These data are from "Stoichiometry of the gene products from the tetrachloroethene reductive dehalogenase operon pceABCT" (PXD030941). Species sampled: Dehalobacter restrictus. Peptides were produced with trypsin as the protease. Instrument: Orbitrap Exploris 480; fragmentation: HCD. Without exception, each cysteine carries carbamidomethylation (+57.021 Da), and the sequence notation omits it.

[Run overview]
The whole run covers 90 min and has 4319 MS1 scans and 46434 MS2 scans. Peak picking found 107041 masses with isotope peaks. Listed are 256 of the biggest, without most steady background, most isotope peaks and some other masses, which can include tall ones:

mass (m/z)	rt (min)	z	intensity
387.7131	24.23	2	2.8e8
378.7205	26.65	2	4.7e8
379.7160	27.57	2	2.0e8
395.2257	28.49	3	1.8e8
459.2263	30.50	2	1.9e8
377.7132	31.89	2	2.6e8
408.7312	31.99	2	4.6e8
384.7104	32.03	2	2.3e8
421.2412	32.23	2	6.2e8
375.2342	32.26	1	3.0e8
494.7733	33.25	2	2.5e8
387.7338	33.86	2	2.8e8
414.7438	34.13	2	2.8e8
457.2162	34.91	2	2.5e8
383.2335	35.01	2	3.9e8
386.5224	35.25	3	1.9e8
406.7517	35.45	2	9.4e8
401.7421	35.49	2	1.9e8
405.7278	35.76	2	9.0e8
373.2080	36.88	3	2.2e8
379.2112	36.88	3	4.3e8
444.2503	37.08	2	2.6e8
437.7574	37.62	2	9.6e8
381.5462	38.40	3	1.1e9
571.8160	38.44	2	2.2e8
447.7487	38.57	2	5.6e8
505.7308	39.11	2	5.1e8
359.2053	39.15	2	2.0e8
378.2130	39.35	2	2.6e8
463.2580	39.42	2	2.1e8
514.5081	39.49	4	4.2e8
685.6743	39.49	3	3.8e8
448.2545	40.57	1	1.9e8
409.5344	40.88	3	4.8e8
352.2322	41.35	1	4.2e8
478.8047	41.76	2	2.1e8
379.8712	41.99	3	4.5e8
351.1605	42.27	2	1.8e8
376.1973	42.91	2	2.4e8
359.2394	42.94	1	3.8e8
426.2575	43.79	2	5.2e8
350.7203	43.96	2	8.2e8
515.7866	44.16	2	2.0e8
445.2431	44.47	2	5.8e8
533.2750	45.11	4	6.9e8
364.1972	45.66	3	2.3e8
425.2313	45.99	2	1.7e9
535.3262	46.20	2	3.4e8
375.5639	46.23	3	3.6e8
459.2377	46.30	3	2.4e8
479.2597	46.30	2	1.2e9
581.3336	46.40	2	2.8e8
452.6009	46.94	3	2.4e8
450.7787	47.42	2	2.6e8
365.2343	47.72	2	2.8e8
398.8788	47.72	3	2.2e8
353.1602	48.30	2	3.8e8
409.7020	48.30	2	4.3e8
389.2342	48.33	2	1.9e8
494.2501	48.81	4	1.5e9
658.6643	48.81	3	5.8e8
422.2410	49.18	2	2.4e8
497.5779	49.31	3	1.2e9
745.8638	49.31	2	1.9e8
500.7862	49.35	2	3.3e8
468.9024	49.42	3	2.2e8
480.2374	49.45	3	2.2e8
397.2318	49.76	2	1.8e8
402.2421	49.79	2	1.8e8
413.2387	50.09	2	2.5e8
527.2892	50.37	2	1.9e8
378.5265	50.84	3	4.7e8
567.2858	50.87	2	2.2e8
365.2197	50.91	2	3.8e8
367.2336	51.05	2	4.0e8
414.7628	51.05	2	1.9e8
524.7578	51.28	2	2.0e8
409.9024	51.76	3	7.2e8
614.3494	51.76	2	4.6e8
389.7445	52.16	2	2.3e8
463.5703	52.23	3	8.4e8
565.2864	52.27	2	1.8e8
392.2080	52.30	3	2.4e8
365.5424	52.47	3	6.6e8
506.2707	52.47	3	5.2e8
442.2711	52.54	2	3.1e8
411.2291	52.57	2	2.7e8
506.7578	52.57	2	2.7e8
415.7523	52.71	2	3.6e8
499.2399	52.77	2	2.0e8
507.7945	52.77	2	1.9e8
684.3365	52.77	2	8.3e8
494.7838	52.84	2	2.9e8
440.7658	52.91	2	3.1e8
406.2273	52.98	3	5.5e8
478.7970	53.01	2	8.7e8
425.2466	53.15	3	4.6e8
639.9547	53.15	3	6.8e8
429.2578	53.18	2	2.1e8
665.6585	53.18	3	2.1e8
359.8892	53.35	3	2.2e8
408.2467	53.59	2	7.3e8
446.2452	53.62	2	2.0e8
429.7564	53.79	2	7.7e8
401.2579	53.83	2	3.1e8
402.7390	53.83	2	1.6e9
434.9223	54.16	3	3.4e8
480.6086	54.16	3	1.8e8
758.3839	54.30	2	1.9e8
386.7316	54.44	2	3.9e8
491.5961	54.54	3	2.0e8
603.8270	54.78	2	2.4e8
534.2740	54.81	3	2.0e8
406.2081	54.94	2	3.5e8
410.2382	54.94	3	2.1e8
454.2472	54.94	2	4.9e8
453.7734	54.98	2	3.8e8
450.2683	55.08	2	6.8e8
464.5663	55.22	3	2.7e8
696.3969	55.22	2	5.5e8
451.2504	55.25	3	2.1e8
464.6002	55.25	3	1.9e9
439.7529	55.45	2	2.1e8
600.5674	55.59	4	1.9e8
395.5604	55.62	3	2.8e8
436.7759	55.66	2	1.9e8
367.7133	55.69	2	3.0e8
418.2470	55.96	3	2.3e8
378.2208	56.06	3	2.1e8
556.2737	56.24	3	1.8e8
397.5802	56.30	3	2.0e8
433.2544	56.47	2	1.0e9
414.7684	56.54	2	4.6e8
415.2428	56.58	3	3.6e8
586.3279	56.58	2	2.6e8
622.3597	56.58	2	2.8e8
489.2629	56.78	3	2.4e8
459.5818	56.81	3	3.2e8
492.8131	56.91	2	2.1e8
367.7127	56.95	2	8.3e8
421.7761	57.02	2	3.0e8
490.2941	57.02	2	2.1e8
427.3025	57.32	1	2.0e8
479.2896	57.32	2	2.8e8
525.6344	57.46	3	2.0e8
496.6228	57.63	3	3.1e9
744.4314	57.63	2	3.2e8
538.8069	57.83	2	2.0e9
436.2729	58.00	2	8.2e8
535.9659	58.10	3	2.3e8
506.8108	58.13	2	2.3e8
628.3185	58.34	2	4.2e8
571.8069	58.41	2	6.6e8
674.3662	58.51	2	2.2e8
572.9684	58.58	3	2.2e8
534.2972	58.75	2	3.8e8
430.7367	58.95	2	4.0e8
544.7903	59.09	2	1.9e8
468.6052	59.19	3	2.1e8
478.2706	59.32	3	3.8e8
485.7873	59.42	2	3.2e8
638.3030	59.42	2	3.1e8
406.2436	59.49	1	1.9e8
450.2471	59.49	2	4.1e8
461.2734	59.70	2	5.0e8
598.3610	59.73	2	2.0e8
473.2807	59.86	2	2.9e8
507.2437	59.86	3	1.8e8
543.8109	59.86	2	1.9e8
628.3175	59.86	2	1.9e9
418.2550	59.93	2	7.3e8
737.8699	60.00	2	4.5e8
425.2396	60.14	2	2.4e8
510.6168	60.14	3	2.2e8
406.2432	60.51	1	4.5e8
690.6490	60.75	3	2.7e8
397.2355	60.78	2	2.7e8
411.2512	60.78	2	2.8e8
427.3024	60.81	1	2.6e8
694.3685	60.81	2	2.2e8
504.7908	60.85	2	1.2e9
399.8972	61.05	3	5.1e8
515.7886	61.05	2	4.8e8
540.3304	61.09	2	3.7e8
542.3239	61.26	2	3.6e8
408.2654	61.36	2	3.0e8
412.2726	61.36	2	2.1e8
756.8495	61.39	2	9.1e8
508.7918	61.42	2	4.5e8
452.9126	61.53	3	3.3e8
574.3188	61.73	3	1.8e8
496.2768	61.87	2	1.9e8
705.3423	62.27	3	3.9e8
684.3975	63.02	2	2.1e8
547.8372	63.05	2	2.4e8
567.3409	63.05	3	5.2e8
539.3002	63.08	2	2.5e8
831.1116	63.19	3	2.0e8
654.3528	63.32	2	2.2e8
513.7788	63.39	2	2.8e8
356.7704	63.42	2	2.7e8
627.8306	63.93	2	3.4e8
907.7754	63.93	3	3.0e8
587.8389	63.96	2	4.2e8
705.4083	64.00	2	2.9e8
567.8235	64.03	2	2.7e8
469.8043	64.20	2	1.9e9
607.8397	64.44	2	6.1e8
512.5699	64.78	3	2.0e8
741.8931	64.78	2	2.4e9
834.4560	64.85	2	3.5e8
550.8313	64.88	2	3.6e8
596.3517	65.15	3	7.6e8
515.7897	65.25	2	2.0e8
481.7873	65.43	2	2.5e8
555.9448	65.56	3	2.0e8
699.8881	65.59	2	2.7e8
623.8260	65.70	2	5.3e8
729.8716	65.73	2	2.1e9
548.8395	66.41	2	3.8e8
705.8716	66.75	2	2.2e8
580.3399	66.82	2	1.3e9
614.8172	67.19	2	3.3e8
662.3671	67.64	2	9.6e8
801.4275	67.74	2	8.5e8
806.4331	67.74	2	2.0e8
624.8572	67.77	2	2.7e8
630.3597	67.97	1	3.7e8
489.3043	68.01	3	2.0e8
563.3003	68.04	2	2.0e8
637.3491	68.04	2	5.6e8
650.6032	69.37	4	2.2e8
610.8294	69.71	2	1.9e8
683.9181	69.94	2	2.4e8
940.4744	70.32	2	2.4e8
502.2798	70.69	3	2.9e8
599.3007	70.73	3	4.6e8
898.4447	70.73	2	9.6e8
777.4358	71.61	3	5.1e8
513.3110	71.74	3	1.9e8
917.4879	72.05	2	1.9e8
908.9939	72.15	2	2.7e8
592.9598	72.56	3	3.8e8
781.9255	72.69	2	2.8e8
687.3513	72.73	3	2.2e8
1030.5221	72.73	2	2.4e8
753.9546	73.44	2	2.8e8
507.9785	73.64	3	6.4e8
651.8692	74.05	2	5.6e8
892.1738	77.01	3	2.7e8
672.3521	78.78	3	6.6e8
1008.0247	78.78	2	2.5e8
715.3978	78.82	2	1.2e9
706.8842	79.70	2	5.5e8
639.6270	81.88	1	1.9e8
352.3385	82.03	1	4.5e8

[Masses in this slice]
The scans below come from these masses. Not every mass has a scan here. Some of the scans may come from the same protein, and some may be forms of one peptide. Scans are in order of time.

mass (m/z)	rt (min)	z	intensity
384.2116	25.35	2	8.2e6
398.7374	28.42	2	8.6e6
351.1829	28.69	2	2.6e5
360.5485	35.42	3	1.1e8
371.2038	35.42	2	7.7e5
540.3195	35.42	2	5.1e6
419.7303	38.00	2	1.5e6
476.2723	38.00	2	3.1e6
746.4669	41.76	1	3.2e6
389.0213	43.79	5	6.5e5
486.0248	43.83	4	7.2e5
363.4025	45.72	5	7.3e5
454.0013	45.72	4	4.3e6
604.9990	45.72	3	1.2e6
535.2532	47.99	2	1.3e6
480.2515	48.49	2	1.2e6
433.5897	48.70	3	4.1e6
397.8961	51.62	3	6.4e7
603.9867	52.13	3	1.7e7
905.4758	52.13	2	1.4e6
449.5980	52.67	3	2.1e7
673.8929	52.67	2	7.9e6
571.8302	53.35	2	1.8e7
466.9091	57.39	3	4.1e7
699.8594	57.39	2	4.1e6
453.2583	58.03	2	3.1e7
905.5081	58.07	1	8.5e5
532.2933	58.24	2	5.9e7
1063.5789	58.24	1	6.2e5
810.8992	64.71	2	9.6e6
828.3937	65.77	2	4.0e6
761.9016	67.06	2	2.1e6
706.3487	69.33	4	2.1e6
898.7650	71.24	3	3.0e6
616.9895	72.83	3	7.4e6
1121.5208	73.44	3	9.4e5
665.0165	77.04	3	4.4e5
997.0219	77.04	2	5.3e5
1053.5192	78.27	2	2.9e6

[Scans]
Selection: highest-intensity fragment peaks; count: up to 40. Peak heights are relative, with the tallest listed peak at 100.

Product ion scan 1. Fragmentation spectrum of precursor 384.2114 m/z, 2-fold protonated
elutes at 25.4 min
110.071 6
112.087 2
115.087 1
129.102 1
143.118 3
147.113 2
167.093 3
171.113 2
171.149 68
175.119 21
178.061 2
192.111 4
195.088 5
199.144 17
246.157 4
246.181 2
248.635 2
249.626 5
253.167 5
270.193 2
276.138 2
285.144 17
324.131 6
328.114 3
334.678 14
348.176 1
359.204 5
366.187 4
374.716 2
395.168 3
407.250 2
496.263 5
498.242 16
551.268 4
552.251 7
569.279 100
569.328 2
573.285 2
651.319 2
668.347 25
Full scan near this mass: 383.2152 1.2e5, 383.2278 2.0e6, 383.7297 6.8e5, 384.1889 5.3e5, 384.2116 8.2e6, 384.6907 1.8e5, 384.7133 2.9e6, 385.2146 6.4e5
Explained peaks: y1 +R (175.119); y2 +A (246.157); y4 +DH (498.242); y4²⁺ (249.626); y5 +A (569.279); y5²⁺ (285.144); y6 +V (668.347); y6²⁺ (334.678); b2 +VV (199.144); y3-NH3 (366.187); y5-H2O (551.268); y5-NH3 (552.251); y5-H2O²⁺ (276.138); y6-NH3 (651.319); a2 (171.149); VA-CO internal (143.118); VA internal (171.113); ADH internal (324.131); ADHA internal (395.168); imm. H (110.071); imm. R-NH3 (112.087)
What it could be:
- VVADHAR - leaning, 80%
- other - doubtful, 20%
Source protein: Alanine--tRNA ligase (alaS, A0A857DI90), if the peptide is right

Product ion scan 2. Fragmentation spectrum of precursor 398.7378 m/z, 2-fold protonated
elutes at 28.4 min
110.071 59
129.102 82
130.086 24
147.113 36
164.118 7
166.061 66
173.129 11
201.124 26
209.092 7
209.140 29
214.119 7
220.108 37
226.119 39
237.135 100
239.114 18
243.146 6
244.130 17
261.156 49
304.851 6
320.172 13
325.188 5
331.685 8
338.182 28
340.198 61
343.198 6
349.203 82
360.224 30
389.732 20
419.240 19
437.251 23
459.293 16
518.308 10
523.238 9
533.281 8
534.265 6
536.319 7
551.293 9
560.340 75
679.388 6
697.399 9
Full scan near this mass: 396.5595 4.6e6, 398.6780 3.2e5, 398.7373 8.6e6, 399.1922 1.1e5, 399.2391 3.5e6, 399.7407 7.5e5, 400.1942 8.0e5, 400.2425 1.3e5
Explained peaks: y1 +K (147.113); y2 +N (261.156); y3 +V (360.224); y4 +V (459.293); y5 +T (560.340); y6 +H (697.399); y6²⁺ (349.203); b2 +VH (237.135); b3 +T (338.182); b4 +V (437.251); b5 +V (536.319); y1-H2O (129.102); y1-NH3 (130.086); y2-H2O (243.146); y2-NH3 (244.130); y3-NH3 (343.198); y6-H2O (679.388); y6-H2O²⁺ (340.198); b3-H2O (320.172); b4-H2O (419.240); b5-H2O (518.308); a2 (209.140); precursor-H2O²⁺ (389.732); TV-CO internal (173.129); TV internal (201.124); VN internal (214.119); HT internal (239.114); imm. H (110.071)
What it could be:
- VHTVVNK - confident, 99%
Source protein: Alanine--tRNA ligase (alaS, A0A857DI90)

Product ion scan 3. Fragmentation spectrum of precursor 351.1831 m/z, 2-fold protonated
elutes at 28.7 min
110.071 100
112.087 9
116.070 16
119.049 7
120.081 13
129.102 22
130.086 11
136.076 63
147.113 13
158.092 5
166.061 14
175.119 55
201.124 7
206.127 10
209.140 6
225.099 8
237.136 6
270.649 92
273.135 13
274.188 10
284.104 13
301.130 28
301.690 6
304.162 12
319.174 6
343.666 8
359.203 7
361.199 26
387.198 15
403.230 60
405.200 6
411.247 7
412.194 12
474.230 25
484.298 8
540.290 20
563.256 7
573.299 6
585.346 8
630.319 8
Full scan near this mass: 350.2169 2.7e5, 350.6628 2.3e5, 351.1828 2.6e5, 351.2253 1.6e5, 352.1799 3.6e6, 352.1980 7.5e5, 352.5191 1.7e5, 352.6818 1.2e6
Explained peaks: y1 +R (175.119); y3 +PD (387.198); y4 +S (474.230); y5 +V (573.299); y6 +G (630.319); y1-NH3 (158.092); imm. R-NH3 (112.087)
What it could be:
- AGVSPDR - fairly confident, 90%
Source protein: Alanine--tRNA ligase (alaS, A0A857DI90)

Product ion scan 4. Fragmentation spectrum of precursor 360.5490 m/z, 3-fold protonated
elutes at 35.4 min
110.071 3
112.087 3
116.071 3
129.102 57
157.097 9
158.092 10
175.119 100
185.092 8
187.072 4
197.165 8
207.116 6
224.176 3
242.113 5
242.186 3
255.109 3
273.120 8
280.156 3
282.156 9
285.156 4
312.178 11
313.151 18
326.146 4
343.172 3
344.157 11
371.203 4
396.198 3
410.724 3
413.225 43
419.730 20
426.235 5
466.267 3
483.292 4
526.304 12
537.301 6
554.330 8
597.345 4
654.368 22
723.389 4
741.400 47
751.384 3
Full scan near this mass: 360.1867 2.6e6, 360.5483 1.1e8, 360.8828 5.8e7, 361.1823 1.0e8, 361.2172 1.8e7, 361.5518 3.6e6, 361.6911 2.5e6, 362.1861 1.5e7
Explained peaks: y1 +R (175.119); y2 +H (312.178); y3 +T (413.225); y3²⁺ (207.116); y4 +I (526.304); y5 +A (597.345); y6 +G (654.368); y7 +S (741.400); y7²⁺ (371.203); y8²⁺ +P (419.730); y8³⁺ (280.156); b2 +KL (242.186); b5 +PSG (483.292); b6 +A (554.330); y1-NH3 (158.092); y3-NH3 (396.198); y7-H2O (723.389); y8-H2O²⁺ (410.724); b2-H2O (224.176); b5-NH3 (466.267); b6-NH3 (537.301); PS-CO internal (157.097); PS internal (185.092); PSG internal (242.113); PSGA internal (313.151); PSGAI internal (426.235); imm. H (110.071); imm. R-NH3 (112.087)
What it could be:
- KLPSGAITHR - confident, 99%
Source protein: Alanine--tRNA ligase (alaS, A0A857DI90)

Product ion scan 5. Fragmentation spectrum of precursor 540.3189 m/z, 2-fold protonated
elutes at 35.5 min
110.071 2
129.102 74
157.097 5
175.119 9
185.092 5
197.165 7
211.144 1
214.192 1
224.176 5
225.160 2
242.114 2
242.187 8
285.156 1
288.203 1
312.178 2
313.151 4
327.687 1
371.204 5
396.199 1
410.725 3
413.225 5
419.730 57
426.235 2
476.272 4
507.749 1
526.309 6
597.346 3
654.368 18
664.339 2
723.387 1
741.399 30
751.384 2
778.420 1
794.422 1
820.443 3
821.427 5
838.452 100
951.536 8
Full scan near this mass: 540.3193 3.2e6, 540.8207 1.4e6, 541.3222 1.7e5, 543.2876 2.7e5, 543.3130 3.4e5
Same neutral mass as scan 4, in a different charge state and at about the same time. Shared peaks include scan 4's y2, y3, y4, y5, y6, y7, y7²⁺ and y8²⁺.
Explained peaks: y1 +R (175.119); y2 +H (312.178); y3 +T (413.225); y4 +I (526.309); y5 +A (597.346); y6 +G (654.368); y6²⁺ (327.687); y7 +S (741.399); y7²⁺ (371.204); y8 +P (838.452); y8²⁺ (419.730); y9 +L (951.536); y9²⁺ (476.272); b2 +KL (242.187); y3-NH3 (396.199); y7-H2O (723.387); y8-H2O (820.443); y8-NH3 (821.427); y8-H2O²⁺ (410.725); b2-H2O (224.176); b2-NH3 (225.160); a2 (214.192); PS-CO internal (157.097); PS internal (185.092); LP internal (211.144); PSG internal (242.114); PSGA internal (313.151); PSGAI internal (426.235); imm. H (110.071)
What it could be:
- KLPSGAITHR - confident, 99%
Source protein: Alanine--tRNA ligase (alaS, A0A857DI90)

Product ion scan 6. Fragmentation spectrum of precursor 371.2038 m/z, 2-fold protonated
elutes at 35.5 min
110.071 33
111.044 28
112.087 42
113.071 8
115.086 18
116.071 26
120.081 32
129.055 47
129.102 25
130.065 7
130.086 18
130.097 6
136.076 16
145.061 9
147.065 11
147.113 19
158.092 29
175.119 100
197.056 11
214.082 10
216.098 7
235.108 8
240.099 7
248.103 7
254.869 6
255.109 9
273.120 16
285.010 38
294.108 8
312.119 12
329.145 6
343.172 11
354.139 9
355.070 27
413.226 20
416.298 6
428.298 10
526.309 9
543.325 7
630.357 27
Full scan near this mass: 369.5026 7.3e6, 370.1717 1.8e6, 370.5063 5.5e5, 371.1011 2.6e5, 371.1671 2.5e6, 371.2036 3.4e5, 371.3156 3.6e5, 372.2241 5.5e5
Against scan 5, the neutral mass is about 338.23 Da lighter. The two peak together, so the shorter may have broken off the longer in the ion source. Recurring here: scan 5's y1, y3 and y4.
Explained peaks: y1 +R (175.119); y3 +TH (413.226); y4 +I (526.309); b2 +SG (145.061); b3 +A (216.098); y1-NH3 (158.092); imm. H (110.071); imm. R-NH3 (112.087)
What it could be:
- SGAITHR - fairly confident, 85%
- other - doubtful, 15%
Source protein: Alanine--tRNA ligase (alaS, A0A857DI90)

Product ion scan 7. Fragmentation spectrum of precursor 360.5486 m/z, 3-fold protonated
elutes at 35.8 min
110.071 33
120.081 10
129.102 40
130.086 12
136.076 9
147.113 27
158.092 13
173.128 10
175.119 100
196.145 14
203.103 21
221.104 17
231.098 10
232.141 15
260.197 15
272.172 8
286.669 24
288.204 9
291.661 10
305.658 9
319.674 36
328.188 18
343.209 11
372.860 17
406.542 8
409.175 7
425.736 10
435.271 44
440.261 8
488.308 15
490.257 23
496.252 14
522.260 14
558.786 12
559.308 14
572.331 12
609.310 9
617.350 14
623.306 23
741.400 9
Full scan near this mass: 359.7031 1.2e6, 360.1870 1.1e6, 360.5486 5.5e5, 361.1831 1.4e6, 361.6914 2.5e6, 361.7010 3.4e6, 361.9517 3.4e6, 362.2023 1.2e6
Explained peaks: y1 +R (175.119); y2 +L (288.204); y3 +F (435.271); y4 +H (572.331); y4²⁺ (286.669); y1-NH3 (158.092); imm. H (110.071); imm. F (120.081)
What it could be:
- KHLQHFLR picked at isotope +1 - fairly confident, 85%
- other - doubtful, 15%

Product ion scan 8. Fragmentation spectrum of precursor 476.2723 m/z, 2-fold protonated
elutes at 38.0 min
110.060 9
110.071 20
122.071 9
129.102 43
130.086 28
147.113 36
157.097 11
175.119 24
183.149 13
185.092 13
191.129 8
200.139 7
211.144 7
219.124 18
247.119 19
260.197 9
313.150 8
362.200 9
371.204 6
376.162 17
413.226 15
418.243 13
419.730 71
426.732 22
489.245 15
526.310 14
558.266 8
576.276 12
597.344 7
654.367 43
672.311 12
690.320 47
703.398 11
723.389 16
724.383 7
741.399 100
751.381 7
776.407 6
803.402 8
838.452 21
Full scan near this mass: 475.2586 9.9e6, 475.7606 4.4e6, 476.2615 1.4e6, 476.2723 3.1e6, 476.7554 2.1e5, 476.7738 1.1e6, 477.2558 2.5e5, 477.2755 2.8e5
Relative to scan 5, the neutral mass is about 128.09 Da lighter. Recurring here: that scan's y3, y4, y5, y6, y7, y7²⁺, y8 and y8²⁺.
Explained peaks: y1 +R (175.119); y3 +TH (413.226); y4 +I (526.310); y5 +A (597.344); y6 +G (654.367); y7 +S (741.399); y7²⁺ (371.204); y8 +P (838.452); y8²⁺ (419.730); b2 +LP (211.144); y7-H2O (723.389); y7-H2O²⁺ (362.200); a2 (183.149); PS-CO internal (157.097); PS internal (185.092); PSGA internal (313.150); imm. H (110.071)
What it could be:
- LPSGAITHR - confident, 99%
Source protein: Alanine--tRNA ligase (alaS, A0A857DI90)

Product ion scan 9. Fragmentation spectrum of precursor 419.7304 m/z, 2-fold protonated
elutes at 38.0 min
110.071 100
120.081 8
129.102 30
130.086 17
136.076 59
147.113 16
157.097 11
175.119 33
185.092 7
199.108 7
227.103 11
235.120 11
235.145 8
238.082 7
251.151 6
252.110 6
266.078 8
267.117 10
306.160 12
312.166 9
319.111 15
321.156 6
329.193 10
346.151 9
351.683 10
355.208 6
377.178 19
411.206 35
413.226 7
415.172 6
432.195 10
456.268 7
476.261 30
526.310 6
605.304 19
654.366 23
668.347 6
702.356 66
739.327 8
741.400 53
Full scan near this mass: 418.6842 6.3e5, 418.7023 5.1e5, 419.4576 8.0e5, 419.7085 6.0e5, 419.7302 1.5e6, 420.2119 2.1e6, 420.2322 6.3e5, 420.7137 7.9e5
Against scan 6, this peptide measures about 97.05 Da heavier. Shared peaks include that scan's y1, y3 and y4.
Explained peaks: y1 +R (175.119); y3 +TH (413.226); y4 +I (526.310); y6 +GA (654.366); y7 +S (741.400); b2 +PS (185.092); a2 (157.097); imm. H (110.071)
What it could be:
- PSGAITHR - confident, 98%
Source protein: Alanine--tRNA ligase (alaS, A0A857DI90)

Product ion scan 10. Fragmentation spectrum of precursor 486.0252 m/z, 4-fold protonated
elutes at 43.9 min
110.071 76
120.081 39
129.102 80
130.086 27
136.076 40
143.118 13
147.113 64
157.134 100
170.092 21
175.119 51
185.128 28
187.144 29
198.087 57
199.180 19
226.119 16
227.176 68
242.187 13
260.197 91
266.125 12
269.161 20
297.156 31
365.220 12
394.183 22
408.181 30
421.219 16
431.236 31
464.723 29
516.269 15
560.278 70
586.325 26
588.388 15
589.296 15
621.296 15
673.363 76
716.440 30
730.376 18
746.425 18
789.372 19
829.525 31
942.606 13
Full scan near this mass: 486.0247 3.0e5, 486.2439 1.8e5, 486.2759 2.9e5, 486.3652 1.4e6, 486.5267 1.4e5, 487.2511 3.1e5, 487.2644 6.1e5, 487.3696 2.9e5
Explained peaks: y1 +K (147.113); y5 (588.388); y6 +Q (716.440); y7 +L (829.525); y8 +L (942.606); y13²⁺ (746.425); y16³⁺ +AGH (586.325); b2 +AI (185.128); y1-H2O (129.102); y1-NH3 (130.086); a2 (157.134); AGH internal (266.125); imm. H (110.071)
What it could be:
- AIAGHHSSTHLLQTALRK - fairly confident, 90%
Source protein: Alanine--tRNA ligase (alaS, A0A857DI90)

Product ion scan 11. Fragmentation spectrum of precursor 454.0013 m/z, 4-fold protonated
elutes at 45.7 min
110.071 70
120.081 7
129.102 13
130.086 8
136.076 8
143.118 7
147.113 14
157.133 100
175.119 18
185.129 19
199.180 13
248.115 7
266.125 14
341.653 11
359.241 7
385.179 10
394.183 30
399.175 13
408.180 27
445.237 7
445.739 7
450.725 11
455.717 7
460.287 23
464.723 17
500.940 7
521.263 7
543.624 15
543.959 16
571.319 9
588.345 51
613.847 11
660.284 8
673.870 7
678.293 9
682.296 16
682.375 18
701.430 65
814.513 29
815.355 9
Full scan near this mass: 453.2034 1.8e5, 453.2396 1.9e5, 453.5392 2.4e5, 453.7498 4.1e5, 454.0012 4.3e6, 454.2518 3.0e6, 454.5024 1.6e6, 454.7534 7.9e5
Against scan 10, the neutral mass is about 128.10 Da lighter. Shared peaks include that scan's b2. Moved by the same mass, divided by the ion's charge: that scan's y5 to 460.287 (y4 here), y6 to 588.345 (y5 here), y7 to 701.430 (y6 here), y8 to 814.513 (y7 here), y13²⁺ to 682.375 (y12²⁺ here).
Explained peaks: y1 +R (175.119); y3 +AL (359.241); y4 +T (460.287); y5 +Q (588.345); y6 +L (701.430); y7 +L (814.513); y11²⁺ (613.847); y12²⁺ +H (682.375); y13³⁺ +H (500.940); y15³⁺ +AG (543.624); b2 +AI (185.129); y5-NH3 (571.319); a2 (157.133); AGH internal (266.125); imm. H (110.071); y15³⁺ M+1 (543.959)
What it could be:
- AIAGHHSSTHLLQTALR - confident, 99%
Source protein: Alanine--tRNA ligase (alaS, A0A857DI90)

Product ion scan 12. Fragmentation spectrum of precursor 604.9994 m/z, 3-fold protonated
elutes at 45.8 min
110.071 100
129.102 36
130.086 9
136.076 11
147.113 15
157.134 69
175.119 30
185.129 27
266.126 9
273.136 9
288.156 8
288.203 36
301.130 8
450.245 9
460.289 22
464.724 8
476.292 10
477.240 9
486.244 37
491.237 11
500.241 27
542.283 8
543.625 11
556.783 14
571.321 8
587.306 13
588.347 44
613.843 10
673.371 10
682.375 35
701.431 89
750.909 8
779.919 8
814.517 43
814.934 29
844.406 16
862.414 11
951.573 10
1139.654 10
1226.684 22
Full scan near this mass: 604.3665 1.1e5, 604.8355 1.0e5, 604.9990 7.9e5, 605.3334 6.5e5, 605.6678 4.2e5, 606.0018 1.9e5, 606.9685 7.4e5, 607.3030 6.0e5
The same neutral mass as scan 11, at another charge and at about the same time. The peaks in common include scan 11's y1, y4, y5, y6, y7, y11²⁺, y12²⁺ and y15³⁺.
Explained peaks: y1 +R (175.119); y2 +L (288.203); y4 +TA (460.289); y5 +Q (588.347); y6 +L (701.431); y7 +L (814.517); y8 +H (951.573); y8²⁺ (476.292); y10 +ST (1139.654); y11 +S (1226.684); y11²⁺ (613.843); y12²⁺ +H (682.375); y13²⁺ +H (750.909); y15²⁺ +AG (814.934); y15³⁺ (543.625); b2 +AI (185.129); b5 +AGH (450.245); b6 +H (587.306); b9 +SST (862.414); b10²⁺ +H (500.241); b11²⁺ +L (556.783); y5-NH3 (571.321); y12-H2O²⁺ (673.371); b9-H2O (844.406); b10-H2O²⁺ (491.237); a2 (157.134); AGH internal (266.126); imm. H (110.071)
What it could be:
- AIAGHHSSTHLLQTALR - confident, 99%
Source protein: Alanine--tRNA ligase (alaS, A0A857DI90)

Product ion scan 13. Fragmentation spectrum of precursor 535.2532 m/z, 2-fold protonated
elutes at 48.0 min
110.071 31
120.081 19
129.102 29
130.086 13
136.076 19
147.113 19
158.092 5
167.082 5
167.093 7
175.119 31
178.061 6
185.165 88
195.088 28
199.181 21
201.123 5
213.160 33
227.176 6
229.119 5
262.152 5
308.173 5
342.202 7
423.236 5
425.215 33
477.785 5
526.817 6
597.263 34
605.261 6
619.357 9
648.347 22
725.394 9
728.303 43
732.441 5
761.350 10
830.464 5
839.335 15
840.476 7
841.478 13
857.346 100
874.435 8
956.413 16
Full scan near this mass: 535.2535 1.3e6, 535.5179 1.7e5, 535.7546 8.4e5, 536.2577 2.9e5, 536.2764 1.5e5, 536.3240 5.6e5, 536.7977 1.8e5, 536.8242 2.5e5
Explained peaks: y1 +R (175.119); y2 +S (262.152); y3 +Y (425.215); y5 +GD (597.263); y6 +M (728.303); y7 +E (857.346); y8 +V (956.413); b2 +LV (213.160); b3 +E (342.202); y1-NH3 (158.092); y7-H2O (839.335); a2 (185.165); VE-CO internal (201.123); VE internal (229.119); imm. Y (136.076)
What it could be:
- LVEMGDYSR - confident, 99%
Source protein: Alanine--tRNA ligase (alaS, A0A857DI90)

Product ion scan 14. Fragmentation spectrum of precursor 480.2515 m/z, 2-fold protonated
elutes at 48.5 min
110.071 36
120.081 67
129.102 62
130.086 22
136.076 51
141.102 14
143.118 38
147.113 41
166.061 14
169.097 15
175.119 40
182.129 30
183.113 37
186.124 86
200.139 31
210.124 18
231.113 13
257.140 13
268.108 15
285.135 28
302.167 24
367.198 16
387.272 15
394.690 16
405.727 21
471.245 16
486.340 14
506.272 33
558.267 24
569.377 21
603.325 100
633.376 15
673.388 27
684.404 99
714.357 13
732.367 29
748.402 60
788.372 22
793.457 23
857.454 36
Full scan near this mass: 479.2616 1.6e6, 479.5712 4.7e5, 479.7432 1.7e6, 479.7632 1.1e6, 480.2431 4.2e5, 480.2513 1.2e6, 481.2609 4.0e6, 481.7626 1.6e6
Explained peaks: y1 +R (175.119); y4 +PFS (506.272); y5 +P (603.325); y5²⁺ (302.167); y6 +E (732.367); y6-H2O (714.357); b2-H2O (210.124); a2 (200.139); precursor-H2O²⁺ (471.245); imm. F (120.081)
What it could be:
- QVEPPFSR - fairly confident, 85%
- other - doubtful, 15%
Source protein: Alanine--tRNA ligase (alaS, A0A857DI90)

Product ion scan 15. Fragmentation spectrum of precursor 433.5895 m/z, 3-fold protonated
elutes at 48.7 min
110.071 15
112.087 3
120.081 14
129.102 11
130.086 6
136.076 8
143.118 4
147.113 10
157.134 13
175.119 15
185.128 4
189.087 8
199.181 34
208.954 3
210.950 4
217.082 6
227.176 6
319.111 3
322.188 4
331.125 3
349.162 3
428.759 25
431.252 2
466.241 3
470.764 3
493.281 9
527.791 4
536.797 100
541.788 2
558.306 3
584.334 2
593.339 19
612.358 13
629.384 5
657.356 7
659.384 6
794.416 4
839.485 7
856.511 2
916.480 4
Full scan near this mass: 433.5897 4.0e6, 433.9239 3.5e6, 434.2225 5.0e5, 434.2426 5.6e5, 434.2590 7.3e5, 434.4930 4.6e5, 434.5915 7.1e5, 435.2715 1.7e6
Explained peaks: y1 +R (175.119); y6 (629.384); y9 +GGI (856.511); y9²⁺ (428.759); y10²⁺ +E (493.281); y11²⁺ +S (536.797); y12²⁺ +I (593.339); b2 +II (227.176); y6-NH3 (612.358); y9-NH3 (839.485); y11-H2O²⁺ (527.791); y12-H2O²⁺ (584.334); a2 (199.181); SE-CO internal (189.087); SE internal (217.082); SEGG internal (331.125); imm. R-NH3 (112.087)
What it could be:
- IISEGGIGAGLRR - confident, 99%
Source protein: Alanine--tRNA ligase (alaS, A0A857DI90)

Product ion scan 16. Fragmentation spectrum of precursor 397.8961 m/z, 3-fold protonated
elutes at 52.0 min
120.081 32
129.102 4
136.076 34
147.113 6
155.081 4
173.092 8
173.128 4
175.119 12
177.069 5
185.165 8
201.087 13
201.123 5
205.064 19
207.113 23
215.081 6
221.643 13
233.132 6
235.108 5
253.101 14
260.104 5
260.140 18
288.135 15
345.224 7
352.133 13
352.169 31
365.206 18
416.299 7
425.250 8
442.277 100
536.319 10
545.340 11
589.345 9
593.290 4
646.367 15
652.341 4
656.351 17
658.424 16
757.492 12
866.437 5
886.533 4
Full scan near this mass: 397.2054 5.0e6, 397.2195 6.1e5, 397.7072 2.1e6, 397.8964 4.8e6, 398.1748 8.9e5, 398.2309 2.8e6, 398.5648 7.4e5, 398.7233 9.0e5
Explained peaks: y1 +K (147.113); y3 +LR (416.299); y4 +E (545.340); y5 +L (658.424); y6 +V (757.492); y7 +E (886.533); b2 +AY (235.108); y1-H2O (129.102); b3-H2O (288.135); a2 (207.113); imm. Y (136.076)
What it could be:
- AYAEVLELRK - confident, 99%
Source protein: Alanine--tRNA ligase (alaS, A0A857DI90)
Probable second peptide in the scan: M(ox)GFPGLR [z=2] - y1 (175.119); b2 (205.064); y3 (345.224); b3 (352.133); y4 (442.277); y5 (589.345); y6 (646.367)

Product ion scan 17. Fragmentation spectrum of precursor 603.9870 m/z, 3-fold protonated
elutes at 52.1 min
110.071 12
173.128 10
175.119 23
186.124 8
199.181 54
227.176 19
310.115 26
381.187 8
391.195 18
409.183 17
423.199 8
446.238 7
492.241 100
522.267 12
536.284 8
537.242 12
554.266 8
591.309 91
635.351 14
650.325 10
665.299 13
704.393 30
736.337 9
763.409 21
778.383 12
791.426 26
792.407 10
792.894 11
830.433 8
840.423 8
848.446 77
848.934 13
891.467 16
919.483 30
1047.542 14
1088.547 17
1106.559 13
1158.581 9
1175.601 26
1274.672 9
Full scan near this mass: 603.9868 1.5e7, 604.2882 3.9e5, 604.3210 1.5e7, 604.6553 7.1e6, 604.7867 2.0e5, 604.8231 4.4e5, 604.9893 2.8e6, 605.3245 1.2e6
Explained peaks: y1 +R (175.119); y3 +SE (391.195); y4 +T (492.241); y5 +V (591.309); y6 +L (704.393); y7 +S (791.426); y8 +G (848.446); y9 +A (919.483); y10 +Q (1047.542); y11 +Q (1175.601); y12 +V (1274.672); y16²⁺ (848.934); b2 +IL (227.176); b5 +GDH (536.284); b6 +V (635.351); b7 +Q (763.409); b8 +Q (891.467); b8²⁺ (446.238); b11 +AGS (1106.559); y8-H2O (830.433); y11-NH3 (1158.581); y16-NH3²⁺ (840.423); b11-H2O (1088.547); a2 (199.181); GDH internal (310.115); GDHV internal (409.183); LGDH internal (423.199); imm. H (110.071)
What it could be:
- ILGDHVQQAGSLVTSER - confident, 99%
Source protein: Alanine--tRNA ligase (alaS, A0A857DI90)

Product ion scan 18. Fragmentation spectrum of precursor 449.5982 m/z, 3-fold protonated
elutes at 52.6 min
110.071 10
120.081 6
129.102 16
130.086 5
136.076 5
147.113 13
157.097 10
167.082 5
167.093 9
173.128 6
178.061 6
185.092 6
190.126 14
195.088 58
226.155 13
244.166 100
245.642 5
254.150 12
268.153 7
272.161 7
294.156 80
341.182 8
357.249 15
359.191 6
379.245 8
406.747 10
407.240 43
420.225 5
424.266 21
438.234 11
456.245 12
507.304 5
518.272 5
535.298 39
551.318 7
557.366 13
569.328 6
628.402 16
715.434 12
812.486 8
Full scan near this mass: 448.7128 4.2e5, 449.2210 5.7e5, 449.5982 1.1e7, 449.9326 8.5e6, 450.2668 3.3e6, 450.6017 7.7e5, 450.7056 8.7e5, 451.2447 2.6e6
Explained peaks: y1 +K (147.113); y2 +P (244.166); y3 +I (357.249); y5 +SL (557.366); y6 +A (628.402); y7 +S (715.434); y8 +P (812.486); y8²⁺ (406.747); b2 +GH (195.088); b3 +V (294.156); b4 +I (407.240); b5 +Q (535.298); b5²⁺ (268.153); y1-H2O (129.102); y1-NH3 (130.086); y2-H2O (226.155); b5-NH3 (518.272); a2 (167.093); a4 (379.245); a5 (507.304); PS-CO internal (157.097); PS-H2O internal (167.082); PS internal (185.092); ASL-H2O internal (254.150); ASL internal (272.161); SASL internal (359.191); PSASL internal (456.245); PSASLI internal (569.328); imm. H (110.071)
What it could be:
- GHVIQPSASLIPK - confident, 99%
Source protein: Alanine--tRNA ligase (alaS, A0A857DI90)

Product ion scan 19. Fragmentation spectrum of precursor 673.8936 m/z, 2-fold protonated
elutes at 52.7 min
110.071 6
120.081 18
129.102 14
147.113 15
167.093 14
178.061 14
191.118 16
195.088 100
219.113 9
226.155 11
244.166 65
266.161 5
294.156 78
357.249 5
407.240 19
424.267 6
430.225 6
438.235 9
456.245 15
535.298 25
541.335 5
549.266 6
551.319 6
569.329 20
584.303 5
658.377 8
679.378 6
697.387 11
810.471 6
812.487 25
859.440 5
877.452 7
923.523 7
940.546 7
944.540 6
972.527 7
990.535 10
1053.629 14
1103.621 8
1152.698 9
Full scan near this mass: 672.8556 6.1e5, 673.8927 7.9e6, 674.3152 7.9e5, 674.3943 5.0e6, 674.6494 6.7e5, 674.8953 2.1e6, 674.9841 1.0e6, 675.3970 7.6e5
The same neutral mass as scan 18, in a different charge state and at about the same time. The peaks in common include that scan's b2, b3, b4, b5, y1, y2, y3 and y8.
Explained peaks: y1 +K (147.113); y2 +P (244.166); y3 +I (357.249); y8 (812.487); y9 +Q (940.546); y10 +I (1053.629); y11 +V (1152.698); b2 +GH (195.088); b3 +V (294.156); b4 +I (407.240); b5 +Q (535.298); b9 (877.452); b10 +L (990.535); b11 +I (1103.621); y1-H2O (129.102); y2-H2O (226.155); y9-NH3 (923.523); b9-H2O (859.440); b9-H2O²⁺ (430.225); b10-H2O (972.527); a2 (167.093); a3 (266.161); PSASL internal (456.245); PSASLI internal (569.329); imm. H (110.071)
What it could be:
- GHVIQPSASLIPK - confident, 99%
Source protein: Alanine--tRNA ligase (alaS, A0A857DI90)

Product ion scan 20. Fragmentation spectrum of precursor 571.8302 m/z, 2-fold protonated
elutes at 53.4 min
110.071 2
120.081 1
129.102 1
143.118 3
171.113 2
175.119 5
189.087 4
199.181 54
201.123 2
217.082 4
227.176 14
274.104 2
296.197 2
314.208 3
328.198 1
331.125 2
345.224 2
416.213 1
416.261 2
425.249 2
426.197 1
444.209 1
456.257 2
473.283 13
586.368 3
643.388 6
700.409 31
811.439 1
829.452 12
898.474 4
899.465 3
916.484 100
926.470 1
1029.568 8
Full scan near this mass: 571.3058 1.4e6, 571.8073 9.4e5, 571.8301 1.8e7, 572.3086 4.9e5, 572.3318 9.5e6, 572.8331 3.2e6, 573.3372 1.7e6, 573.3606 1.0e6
Compared with scan 15, this peptide measures about 156.10 Da lighter. The peaks in common include scan 15's b2 and y1. Moved by the same mass: that scan's y6 to 473.283 (y5 here), y9 to 700.409 (y8 here).
Explained peaks: y1 +R (175.119); y3 +GL (345.224); y4 +A (416.261); y5 +G (473.283); y6 +I (586.368); y7 +G (643.388); y8 +G (700.409); y9 +E (829.452); y10 +S (916.484); y11 +I (1029.568); b2 +II (227.176); b3 +S (314.208); y3-NH3 (328.198); y5-NH3 (456.257); y9-H2O (811.439); y10-H2O (898.474); y10-NH3 (899.465); b3-H2O (296.197); a2 (199.181); GI-CO internal (143.118); GI internal (171.113); SE-CO internal (189.087); IS internal (201.123); SE internal (217.082); SEG internal (274.104); SEGG internal (331.125)
What it could be:
- IISEGGIGAGLR - confident, 99%
Source protein: Alanine--tRNA ligase (alaS, A0A857DI90)

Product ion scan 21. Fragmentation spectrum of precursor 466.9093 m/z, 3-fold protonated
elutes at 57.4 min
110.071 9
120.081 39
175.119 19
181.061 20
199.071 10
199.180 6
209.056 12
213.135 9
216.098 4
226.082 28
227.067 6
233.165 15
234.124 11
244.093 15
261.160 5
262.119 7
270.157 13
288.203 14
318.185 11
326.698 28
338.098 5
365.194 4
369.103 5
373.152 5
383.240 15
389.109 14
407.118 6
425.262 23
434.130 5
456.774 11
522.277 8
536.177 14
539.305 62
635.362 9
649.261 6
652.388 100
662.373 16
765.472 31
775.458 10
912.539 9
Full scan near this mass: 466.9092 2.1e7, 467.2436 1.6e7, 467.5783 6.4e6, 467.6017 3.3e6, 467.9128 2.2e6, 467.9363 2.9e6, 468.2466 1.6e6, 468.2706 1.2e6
Explained peaks: y1 +R (175.119); y2 +L (288.203); y3 +H (425.262); y3²⁺ (213.135); y4 +N (539.305); y4²⁺ (270.157); y5 +L (652.388); y5²⁺ (326.698); y6 +I (765.472); y6²⁺ (383.240); y7 +F (912.539); y7²⁺ (456.774); b2 +EN (244.093); y4-NH3 (522.277); y5-NH3 (635.362); y5-NH3²⁺ (318.185); b2-H2O (226.082); b2-NH3 (227.067); a2 (216.098); FI-CO internal (233.165); NF-CO internal (234.124); FI internal (261.160); NF internal (262.119); LNH internal (365.194); imm. H (110.071); imm. F (120.081)
What it could be:
- ENENFILNHLR - confident, 99%
Source protein: Alanine--tRNA ligase (alaS, A0A857DI90)

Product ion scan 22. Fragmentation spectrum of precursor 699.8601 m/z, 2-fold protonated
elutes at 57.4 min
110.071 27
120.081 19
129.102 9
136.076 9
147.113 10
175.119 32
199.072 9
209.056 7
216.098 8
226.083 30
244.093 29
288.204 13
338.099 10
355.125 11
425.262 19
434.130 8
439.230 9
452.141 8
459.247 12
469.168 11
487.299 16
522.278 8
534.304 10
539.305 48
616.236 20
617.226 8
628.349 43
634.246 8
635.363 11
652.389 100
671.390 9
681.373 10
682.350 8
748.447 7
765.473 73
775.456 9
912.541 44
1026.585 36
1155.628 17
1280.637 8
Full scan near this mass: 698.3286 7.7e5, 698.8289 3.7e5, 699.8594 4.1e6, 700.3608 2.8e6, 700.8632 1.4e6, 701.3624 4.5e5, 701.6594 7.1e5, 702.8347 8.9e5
Same neutral mass as scan 21, at another charge and at about the same time. Shared peaks include that scan's b2, y1, y2, y3, y4, y5, y6 and y7.
Explained peaks: y1 +R (175.119); y2 +L (288.204); y3 +H (425.262); y4 +N (539.305); y5 +L (652.389); y6 +I (765.473); y7 +F (912.541); y8 +N (1026.585); y9 +E (1155.628); b2 +EN (244.093); b5 +ENF (634.246); y4-NH3 (522.278); y5-NH3 (635.363); y6-NH3 (748.447); b2-H2O (226.083); b3-H2O (355.125); b4-H2O (469.168); b5-H2O (616.236); b5-NH3 (617.226); a2 (216.098); imm. H (110.071); imm. F (120.081)
What it could be:
- ENENFILNHLR - confident, 99%
Source protein: Alanine--tRNA ligase (alaS, A0A857DI90)

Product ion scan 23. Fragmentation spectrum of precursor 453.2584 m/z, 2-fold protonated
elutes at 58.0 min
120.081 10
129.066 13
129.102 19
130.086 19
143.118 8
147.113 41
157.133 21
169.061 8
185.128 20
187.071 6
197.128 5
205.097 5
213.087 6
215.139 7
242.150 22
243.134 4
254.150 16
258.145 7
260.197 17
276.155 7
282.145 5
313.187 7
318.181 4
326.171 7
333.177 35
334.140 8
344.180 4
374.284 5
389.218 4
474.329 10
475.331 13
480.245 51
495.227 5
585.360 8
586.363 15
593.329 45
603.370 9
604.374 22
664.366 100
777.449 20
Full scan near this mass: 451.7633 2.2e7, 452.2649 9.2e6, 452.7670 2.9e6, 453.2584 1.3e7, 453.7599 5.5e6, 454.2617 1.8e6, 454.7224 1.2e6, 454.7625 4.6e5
Explained peaks: y1 +K (147.113); y2 +E (276.155); y3 +G (333.177); y4 +F (480.245); y5 +L (593.329); y6 +A (664.366); y7 +I (777.449); b2 +GA (129.066); b3 +I (242.150); b4 +A (313.187); y1-H2O (129.102); y1-NH3 (130.086); y2-H2O (258.145); AI-CO internal (157.133); GE-H2O internal (169.061); AI internal (185.128); GE internal (187.071); FG internal (205.097); LFG internal (318.181); FGE internal (334.140); ALFG internal (389.218); imm. F (120.081)
What it could be:
- GAIALFGEK - confident, 99%
Source protein: Alanine--tRNA ligase (alaS, A0A857DI90)

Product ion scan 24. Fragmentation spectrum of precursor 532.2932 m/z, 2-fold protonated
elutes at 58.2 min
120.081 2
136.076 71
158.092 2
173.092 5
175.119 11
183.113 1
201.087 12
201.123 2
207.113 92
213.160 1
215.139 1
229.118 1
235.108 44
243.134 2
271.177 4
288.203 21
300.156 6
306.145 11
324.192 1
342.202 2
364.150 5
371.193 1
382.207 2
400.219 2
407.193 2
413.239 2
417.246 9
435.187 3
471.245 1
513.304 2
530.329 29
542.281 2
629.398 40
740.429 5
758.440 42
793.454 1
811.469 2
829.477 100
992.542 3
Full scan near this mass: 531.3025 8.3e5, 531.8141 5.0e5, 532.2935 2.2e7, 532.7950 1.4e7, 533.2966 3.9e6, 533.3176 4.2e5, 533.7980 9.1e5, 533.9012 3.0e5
Relative to scan 16, this peptide measures about 128.09 Da lighter. The peaks in common include scan 16's b2. Shifted by that mass: scan 16's y3 to 288.203 (y2 here), y4 to 417.246 (y3 here), y5 to 530.329 (y4 here), y6 to 629.398 (y5 here), y7 to 758.440 (y6 here).
Explained peaks: y1 +R (175.119); y2 +L (288.203); y3 +E (417.246); y4 +L (530.329); y5 +V (629.398); y6 +E (758.440); y7 +A (829.477); y8 +Y (992.542); b2 +AY (235.108); b3 +A (306.145); b4 +E (435.187); y1-NH3 (158.092); y2-NH3 (271.177); y3-NH3 (400.219); y4-NH3 (513.304); y6-H2O (740.429); y7-H2O (811.469); a2 (207.113); a4 (407.193); AE-CO internal (173.092); AE internal (201.087); EV-CO internal (201.123); VL internal (213.160); LE-CO internal (215.139); EV internal (229.118); LE internal (243.134); AEV internal (300.156); EVL-H2O internal (324.192); EVL internal (342.202); YAE internal (364.150); AEVL internal (413.239); EVLE internal (471.245); imm. Y (136.076)
What it could be:
- AYAEVLELR - confident, 99%
Source protein: Alanine--tRNA ligase (alaS, A0A857DI90)

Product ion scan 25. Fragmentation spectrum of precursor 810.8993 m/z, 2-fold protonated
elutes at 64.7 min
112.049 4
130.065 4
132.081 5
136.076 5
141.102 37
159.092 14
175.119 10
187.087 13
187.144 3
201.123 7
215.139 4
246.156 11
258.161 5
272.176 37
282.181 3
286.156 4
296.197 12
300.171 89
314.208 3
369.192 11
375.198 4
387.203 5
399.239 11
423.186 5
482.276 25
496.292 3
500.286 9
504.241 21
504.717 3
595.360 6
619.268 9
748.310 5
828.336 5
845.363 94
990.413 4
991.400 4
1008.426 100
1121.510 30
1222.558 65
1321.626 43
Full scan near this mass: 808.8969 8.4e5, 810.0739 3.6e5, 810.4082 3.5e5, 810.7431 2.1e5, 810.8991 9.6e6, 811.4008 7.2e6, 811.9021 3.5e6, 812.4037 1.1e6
Explained peaks: y1 +R (175.119); y2 +A (246.156); y3 +E (375.198); y4 +E (504.241); y5 +D (619.268); y6 +E (748.310); y7 +P (845.363); y7²⁺ (423.186); y8 +Y (1008.426); y8²⁺ (504.717); y9 +I (1121.510); y10 +T (1222.558); y11 +V (1321.626); b2 +LW (300.171); b3 +V (399.239); b4 +T (500.286); y7-NH3 (828.336); y8-H2O (990.413); y8-NH3 (991.400); b4-H2O (482.276); b5-H2O (595.360); a2 (272.176); TI-CO internal (187.144); VT internal (201.123); TI internal (215.139); WV-CO internal (258.161); WV internal (286.156); VTI-H2O internal (296.197); VTI internal (314.208); WVT-H2O internal (369.192); WVT internal (387.203); imm. Y (136.076); imm. W (159.092)
What it could be:
- LWVTIYPEDEEAR - confident, 99%
Source protein: Alanine--tRNA ligase (alaS, A0A857DI90)

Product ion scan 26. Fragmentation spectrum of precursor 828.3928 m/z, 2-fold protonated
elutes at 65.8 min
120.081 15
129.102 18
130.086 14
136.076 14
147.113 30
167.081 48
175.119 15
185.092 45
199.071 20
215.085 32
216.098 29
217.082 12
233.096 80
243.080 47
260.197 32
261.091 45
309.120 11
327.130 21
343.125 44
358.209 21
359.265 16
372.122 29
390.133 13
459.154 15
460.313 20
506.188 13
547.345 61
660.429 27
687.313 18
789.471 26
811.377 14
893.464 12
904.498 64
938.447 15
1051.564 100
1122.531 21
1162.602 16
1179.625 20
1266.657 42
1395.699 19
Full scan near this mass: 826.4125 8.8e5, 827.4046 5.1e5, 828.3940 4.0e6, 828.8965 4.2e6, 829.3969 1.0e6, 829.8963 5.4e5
Explained peaks: y1 +K (147.113); y2 +L (260.197); y3 +V (359.265); y4 +T (460.313); y5 +S (547.345); y6 +I (660.429); y7 +E (789.471); y8 +D (904.498); y9 +F (1051.564); y10 +Q (1179.625); y11 +S (1266.657); y12 +E (1395.699); b2 +EM (261.091); b3 +E (390.133); y1-H2O (129.102); y1-NH3 (130.086); y10-NH3 (1162.602); b2-H2O (243.080); b3-H2O (372.122); b4-H2O (459.154); a2 (233.096); ES-H2O internal (199.071); SQ internal (216.098); ES internal (217.082); imm. F (120.081)
What it could be:
- EMESQFDEISTVLK - confident, 99%
Source protein: Alanine--tRNA ligase (alaS, A0A857DI90)

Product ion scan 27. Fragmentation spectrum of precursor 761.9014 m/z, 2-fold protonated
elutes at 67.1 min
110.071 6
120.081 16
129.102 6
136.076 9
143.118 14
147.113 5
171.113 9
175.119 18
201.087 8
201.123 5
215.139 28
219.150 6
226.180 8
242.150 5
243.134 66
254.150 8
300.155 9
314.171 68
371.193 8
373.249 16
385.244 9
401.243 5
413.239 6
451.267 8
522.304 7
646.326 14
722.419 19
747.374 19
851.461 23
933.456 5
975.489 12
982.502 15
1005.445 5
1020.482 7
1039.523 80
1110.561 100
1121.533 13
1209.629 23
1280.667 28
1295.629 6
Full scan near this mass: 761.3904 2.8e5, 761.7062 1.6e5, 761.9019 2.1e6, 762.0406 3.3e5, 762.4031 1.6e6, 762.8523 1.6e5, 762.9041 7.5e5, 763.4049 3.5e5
Explained peaks: y1 +R (175.119); y3 +YL (451.267); y4 +A (522.304); y6 +SL (722.419); y7 +E (851.461); y8 +M (982.502); y9 +G (1039.523); y10 +A (1110.561); y11 +V (1209.629); y12 +A (1280.667); b2 +IE (243.134); b3 +A (314.171); b4 +V (413.239); a2 (215.139); a4 (385.244); AV-CO internal (143.118); AV internal (171.113); EA internal (201.087); SL internal (201.123); AVA internal (242.150); EAV internal (300.155); EAVA internal (371.193); imm. Y (136.076)
What it could be:
- IEAVAGMESLAYLR - confident, 99%
Source protein: Alanine--tRNA ligase (alaS, A0A857DI90)

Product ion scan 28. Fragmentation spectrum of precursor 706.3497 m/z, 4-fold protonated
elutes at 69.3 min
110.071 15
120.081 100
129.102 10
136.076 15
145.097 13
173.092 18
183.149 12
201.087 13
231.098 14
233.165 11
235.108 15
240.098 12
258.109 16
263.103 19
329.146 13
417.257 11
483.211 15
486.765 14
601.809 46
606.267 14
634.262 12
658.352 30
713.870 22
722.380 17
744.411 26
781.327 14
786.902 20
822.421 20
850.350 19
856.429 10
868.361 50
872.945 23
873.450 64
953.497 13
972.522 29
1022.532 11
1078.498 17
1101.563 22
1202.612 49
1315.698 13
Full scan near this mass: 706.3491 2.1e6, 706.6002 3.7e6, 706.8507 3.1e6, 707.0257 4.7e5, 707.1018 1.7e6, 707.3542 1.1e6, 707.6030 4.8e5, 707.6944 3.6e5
Explained peaks: y3 +NRK (417.257); y6 +NNV (744.411); y7 +E (873.450); y8 +V (972.522); y8²⁺ (486.765); y9 +E (1101.563); y10 +T (1202.612); y10²⁺ (601.809); y11 +I (1315.698); y11²⁺ (658.352); y12²⁺ +Q (722.380); y13²⁺ +E (786.902); y14²⁺ +A (822.421); y15²⁺ +T (872.945); b2 +FD (263.103); b5 +FSH (634.262); b6 +F (781.327); b7 +S (868.361); b8²⁺ +P (483.211); b9 +L (1078.498); y1-H2O (129.102); y7-NH3 (856.429); y12-NH3²⁺ (713.870); b7-H2O (850.350); a2 (235.108); a5 (606.267); TA-CO internal (145.097); TA internal (173.092); AE internal (201.087); TE internal (231.098); EQ-H2O internal (240.098); EQ internal (258.109); AEQ internal (329.146); imm. H (110.071); imm. F (120.081)
What it could be:
- FDFSHFSPLTAEQITEVENNVNRK - confident, 99%
Source protein: Alanine--tRNA ligase (alaS, A0A857DI90)

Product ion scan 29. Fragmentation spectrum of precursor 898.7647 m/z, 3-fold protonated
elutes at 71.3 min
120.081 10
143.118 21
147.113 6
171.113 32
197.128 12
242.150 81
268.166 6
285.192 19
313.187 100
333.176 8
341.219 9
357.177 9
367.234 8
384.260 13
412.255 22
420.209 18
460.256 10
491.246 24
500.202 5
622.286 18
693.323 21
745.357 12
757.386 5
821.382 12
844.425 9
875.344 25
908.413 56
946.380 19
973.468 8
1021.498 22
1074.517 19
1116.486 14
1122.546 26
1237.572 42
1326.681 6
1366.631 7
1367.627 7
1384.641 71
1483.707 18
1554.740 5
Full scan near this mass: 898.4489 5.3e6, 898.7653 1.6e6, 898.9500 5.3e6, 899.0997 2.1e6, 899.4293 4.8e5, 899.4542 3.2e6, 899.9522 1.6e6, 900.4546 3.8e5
Compared with scan 28, this peptide measures about 128.10 Da lighter. Shifted by that mass: scan 28's y7 to 745.357 (y6 here), y8 to 844.425 (y7 here), y9 to 973.468 (y8 here), y10 to 1074.517 (y9 here).
Explained peaks: y6 (745.357); y7 +V (844.425); y8 +E (973.468); y9 +T (1074.517); imm. F (120.081)
What it could be:
- FDFSHFSPLTAEQITEVENNVNR - tentative, 60%
- other - tentative, 40%
Source protein: Alanine--tRNA ligase (alaS, A0A857DI90), if the peptide is right
Probable second peptide in the scan: AVAAVFDTISQAMASGEK [z=2] - y1 (147.113); b2 (171.113); b3 (242.150); b4 (313.187); y3 (333.176); b5 (412.255); y4 (420.209); y5 (491.246); y6 (622.286); y7 (693.323); y8 (821.382); y9 (908.413); y10 (1021.498); y11 (1122.546); y12 (1237.572); y13 (1384.641); y14 (1483.707); y15 (1554.740)

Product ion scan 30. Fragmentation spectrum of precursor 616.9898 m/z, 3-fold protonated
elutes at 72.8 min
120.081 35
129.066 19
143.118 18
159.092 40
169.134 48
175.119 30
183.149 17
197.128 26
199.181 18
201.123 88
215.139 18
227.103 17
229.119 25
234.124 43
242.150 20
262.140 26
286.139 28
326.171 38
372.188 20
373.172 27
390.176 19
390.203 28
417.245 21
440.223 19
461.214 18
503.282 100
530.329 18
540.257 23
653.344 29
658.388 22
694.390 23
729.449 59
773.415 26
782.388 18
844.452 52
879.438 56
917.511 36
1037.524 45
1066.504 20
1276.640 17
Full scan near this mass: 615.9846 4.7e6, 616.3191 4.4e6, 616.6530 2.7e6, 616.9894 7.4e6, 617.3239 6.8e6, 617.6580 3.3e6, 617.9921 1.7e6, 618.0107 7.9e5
Explained peaks: y2 +DK (262.140); y4 +LQ (503.282); y6 +LI (729.449); y8 +GM (917.511); b3 +NFQ (390.176); b4 +A (461.214); y3-H2O (372.188); y3-NH3 (373.172); a2 (234.124); imm. F (120.081)
What it could be:
- NFQATLEQGMLILQDK - fairly confident, 90%
Source protein: Alanine--tRNA ligase (alaS, A0A857DI90)

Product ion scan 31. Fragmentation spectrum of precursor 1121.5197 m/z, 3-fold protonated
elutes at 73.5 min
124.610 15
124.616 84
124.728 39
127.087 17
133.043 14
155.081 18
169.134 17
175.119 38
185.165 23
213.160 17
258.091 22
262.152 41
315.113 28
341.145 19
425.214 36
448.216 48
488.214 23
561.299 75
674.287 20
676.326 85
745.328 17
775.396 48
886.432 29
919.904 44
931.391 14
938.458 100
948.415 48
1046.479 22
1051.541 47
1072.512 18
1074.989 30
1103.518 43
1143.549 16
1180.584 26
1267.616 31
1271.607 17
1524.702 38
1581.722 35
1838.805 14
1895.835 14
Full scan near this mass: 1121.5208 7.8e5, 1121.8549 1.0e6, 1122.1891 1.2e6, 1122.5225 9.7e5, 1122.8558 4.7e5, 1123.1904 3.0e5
Explained peaks: y1 +R (175.119); y2 +S (262.152); y4 +GE (448.216); y5 +L (561.299); y6 +D (676.326); y7 +V (775.396); y8 +Y (938.458); y9 +I (1051.541); y10 +E (1180.584); y11 +S (1267.616); y13 +PC (1524.702); y14 +G (1581.722); y16 +PC (1838.805); y16²⁺ (919.904); y17 +G (1895.835); y17²⁺ (948.415); y19²⁺ +PV (1046.479); y20²⁺ +G (1074.989); b2 +IV (213.160); b8 (886.432); b9 +W (1072.512); b10 +A (1143.549); b12 +AG (1271.607); a2 (185.165); GP-CO internal (127.087); GP internal (155.081); PC internal (258.091); GPC internal (315.113); PEN internal (341.145); PENF internal (488.214); PENFWA internal (745.328); imm. C(cam) (133.043)
What it could be:
- IVADPENFWAAGPVGPCGPCSEIYVDLGESR - confident, 99%
Source protein: Alanine--tRNA ligase (alaS, A0A857DI90)

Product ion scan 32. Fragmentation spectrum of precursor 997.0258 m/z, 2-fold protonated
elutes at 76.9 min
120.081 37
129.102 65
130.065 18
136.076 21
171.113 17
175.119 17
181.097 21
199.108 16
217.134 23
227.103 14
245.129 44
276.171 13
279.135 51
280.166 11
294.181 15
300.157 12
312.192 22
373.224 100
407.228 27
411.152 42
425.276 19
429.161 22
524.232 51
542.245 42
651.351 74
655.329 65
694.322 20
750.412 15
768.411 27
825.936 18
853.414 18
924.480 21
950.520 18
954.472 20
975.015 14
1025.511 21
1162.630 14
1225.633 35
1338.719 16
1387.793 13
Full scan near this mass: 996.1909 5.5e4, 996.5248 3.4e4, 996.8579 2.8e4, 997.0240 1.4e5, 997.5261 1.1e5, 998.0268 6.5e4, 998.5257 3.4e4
Explained peaks: y2 +PY (279.135); y3 +K (407.228); y5 +PF (651.351); y6 +V (750.412); y8 +GM(ox) (954.472); y9 +A (1025.511); y11 +TV (1225.633); y12 +L (1338.719); b4 (429.161); b5 +L (542.245); b6 +L (655.329); b7 +L (768.411); y13-CH4SO (1387.793); b4-H2O (411.152); b5-H2O (524.232); b9-H2O (950.520); VA internal (171.113); PT-H2O internal (181.097); PT internal (199.108); PF-CO internal (217.134); PF internal (245.129); FK internal (276.171); PTL-H2O internal (294.181); PTL internal (312.192); PFK internal (373.224); PTLL internal (425.276); imm. F (120.081); imm. Y (136.076)
What it could be:
- DDPTLLLTVAGM(ox)VPFKPY - confident, 99%
Source protein: Alanine--tRNA ligase (alaS, A0A857DI90)

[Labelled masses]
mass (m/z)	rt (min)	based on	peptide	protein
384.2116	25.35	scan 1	VVADHAR (uncertain)	alaS, if the peptide is right
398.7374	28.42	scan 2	VHTVVNK	alaS
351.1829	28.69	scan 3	AGVSPDR	alaS
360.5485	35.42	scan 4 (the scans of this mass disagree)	KLPSGAITHR	alaS
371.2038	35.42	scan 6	SGAITHR	alaS
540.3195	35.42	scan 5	KLPSGAITHR	alaS
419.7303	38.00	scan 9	PSGAITHR	alaS
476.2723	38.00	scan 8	LPSGAITHR	alaS
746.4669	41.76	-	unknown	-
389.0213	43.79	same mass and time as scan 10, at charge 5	AIAGHHSSTHLLQTALRK	alaS
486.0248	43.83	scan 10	AIAGHHSSTHLLQTALRK	alaS
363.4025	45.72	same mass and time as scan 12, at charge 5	AIAGHHSSTHLLQTALR	alaS
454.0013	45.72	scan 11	AIAGHHSSTHLLQTALR	alaS
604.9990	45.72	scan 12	AIAGHHSSTHLLQTALR	alaS
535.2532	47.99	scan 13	LVEMGDYSR	alaS
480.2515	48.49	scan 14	QVEPPFSR	alaS
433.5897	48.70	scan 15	IISEGGIGAGLRR	alaS
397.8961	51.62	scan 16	AYAEVLELRK	alaS
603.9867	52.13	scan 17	ILGDHVQQAGSLVTSER	alaS
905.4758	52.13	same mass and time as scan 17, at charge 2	ILGDHVQQAGSLVTSER	alaS
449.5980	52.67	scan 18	GHVIQPSASLIPK	alaS
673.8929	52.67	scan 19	GHVIQPSASLIPK	alaS
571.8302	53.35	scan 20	IISEGGIGAGLR	alaS
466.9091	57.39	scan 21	ENENFILNHLR	alaS
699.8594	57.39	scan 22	ENENFILNHLR	alaS
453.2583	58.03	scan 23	GAIALFGEK	alaS
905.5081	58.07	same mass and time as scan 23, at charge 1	GAIALFGEK	alaS
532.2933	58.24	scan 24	AYAEVLELR	alaS
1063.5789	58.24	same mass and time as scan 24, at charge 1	AYAEVLELR	alaS
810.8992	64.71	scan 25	LWVTIYPEDEEAR	alaS
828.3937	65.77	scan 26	EMESQFDEISTVLK	alaS
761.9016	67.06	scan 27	IEAVAGMESLAYLR	alaS
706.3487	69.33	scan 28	FDFSHFSPLTAEQITEVENNVNRK	alaS
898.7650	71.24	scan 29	FDFSHFSPLTAEQITEVENNVNR (uncertain)	alaS, if the peptide is right
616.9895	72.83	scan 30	NFQATLEQGMLILQDK	alaS
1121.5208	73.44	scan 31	IVADPENFWAAGPVGPCGPCSEIYVDLGESR	alaS
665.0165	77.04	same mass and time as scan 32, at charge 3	DDPTLLLTVAGM(ox)VPFKPY	alaS
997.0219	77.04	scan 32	DDPTLLLTVAGM(ox)VPFKPY	alaS
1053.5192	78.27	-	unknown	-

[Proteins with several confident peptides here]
- Scans 2, 3, 4, 5, 6, 8, 9, 10, 11, 12, 13, 14, 15, 16, 17, 18, 19, 20, 21, 22, 23, 24, 25, 26, 27, 28, 30, 31 and 32: 25 peptides of Alanine--tRNA ligase (alaS, A0A857DI90). These scans cover residues 19-49, 53-60, 121-133, 139-176, 339-349, 354-369, 514-532, 546-552, 557-591, 594-617, 638-646, 653-661 and 680-720 of its 877 residues. Scans 1 and 29 may belong here too.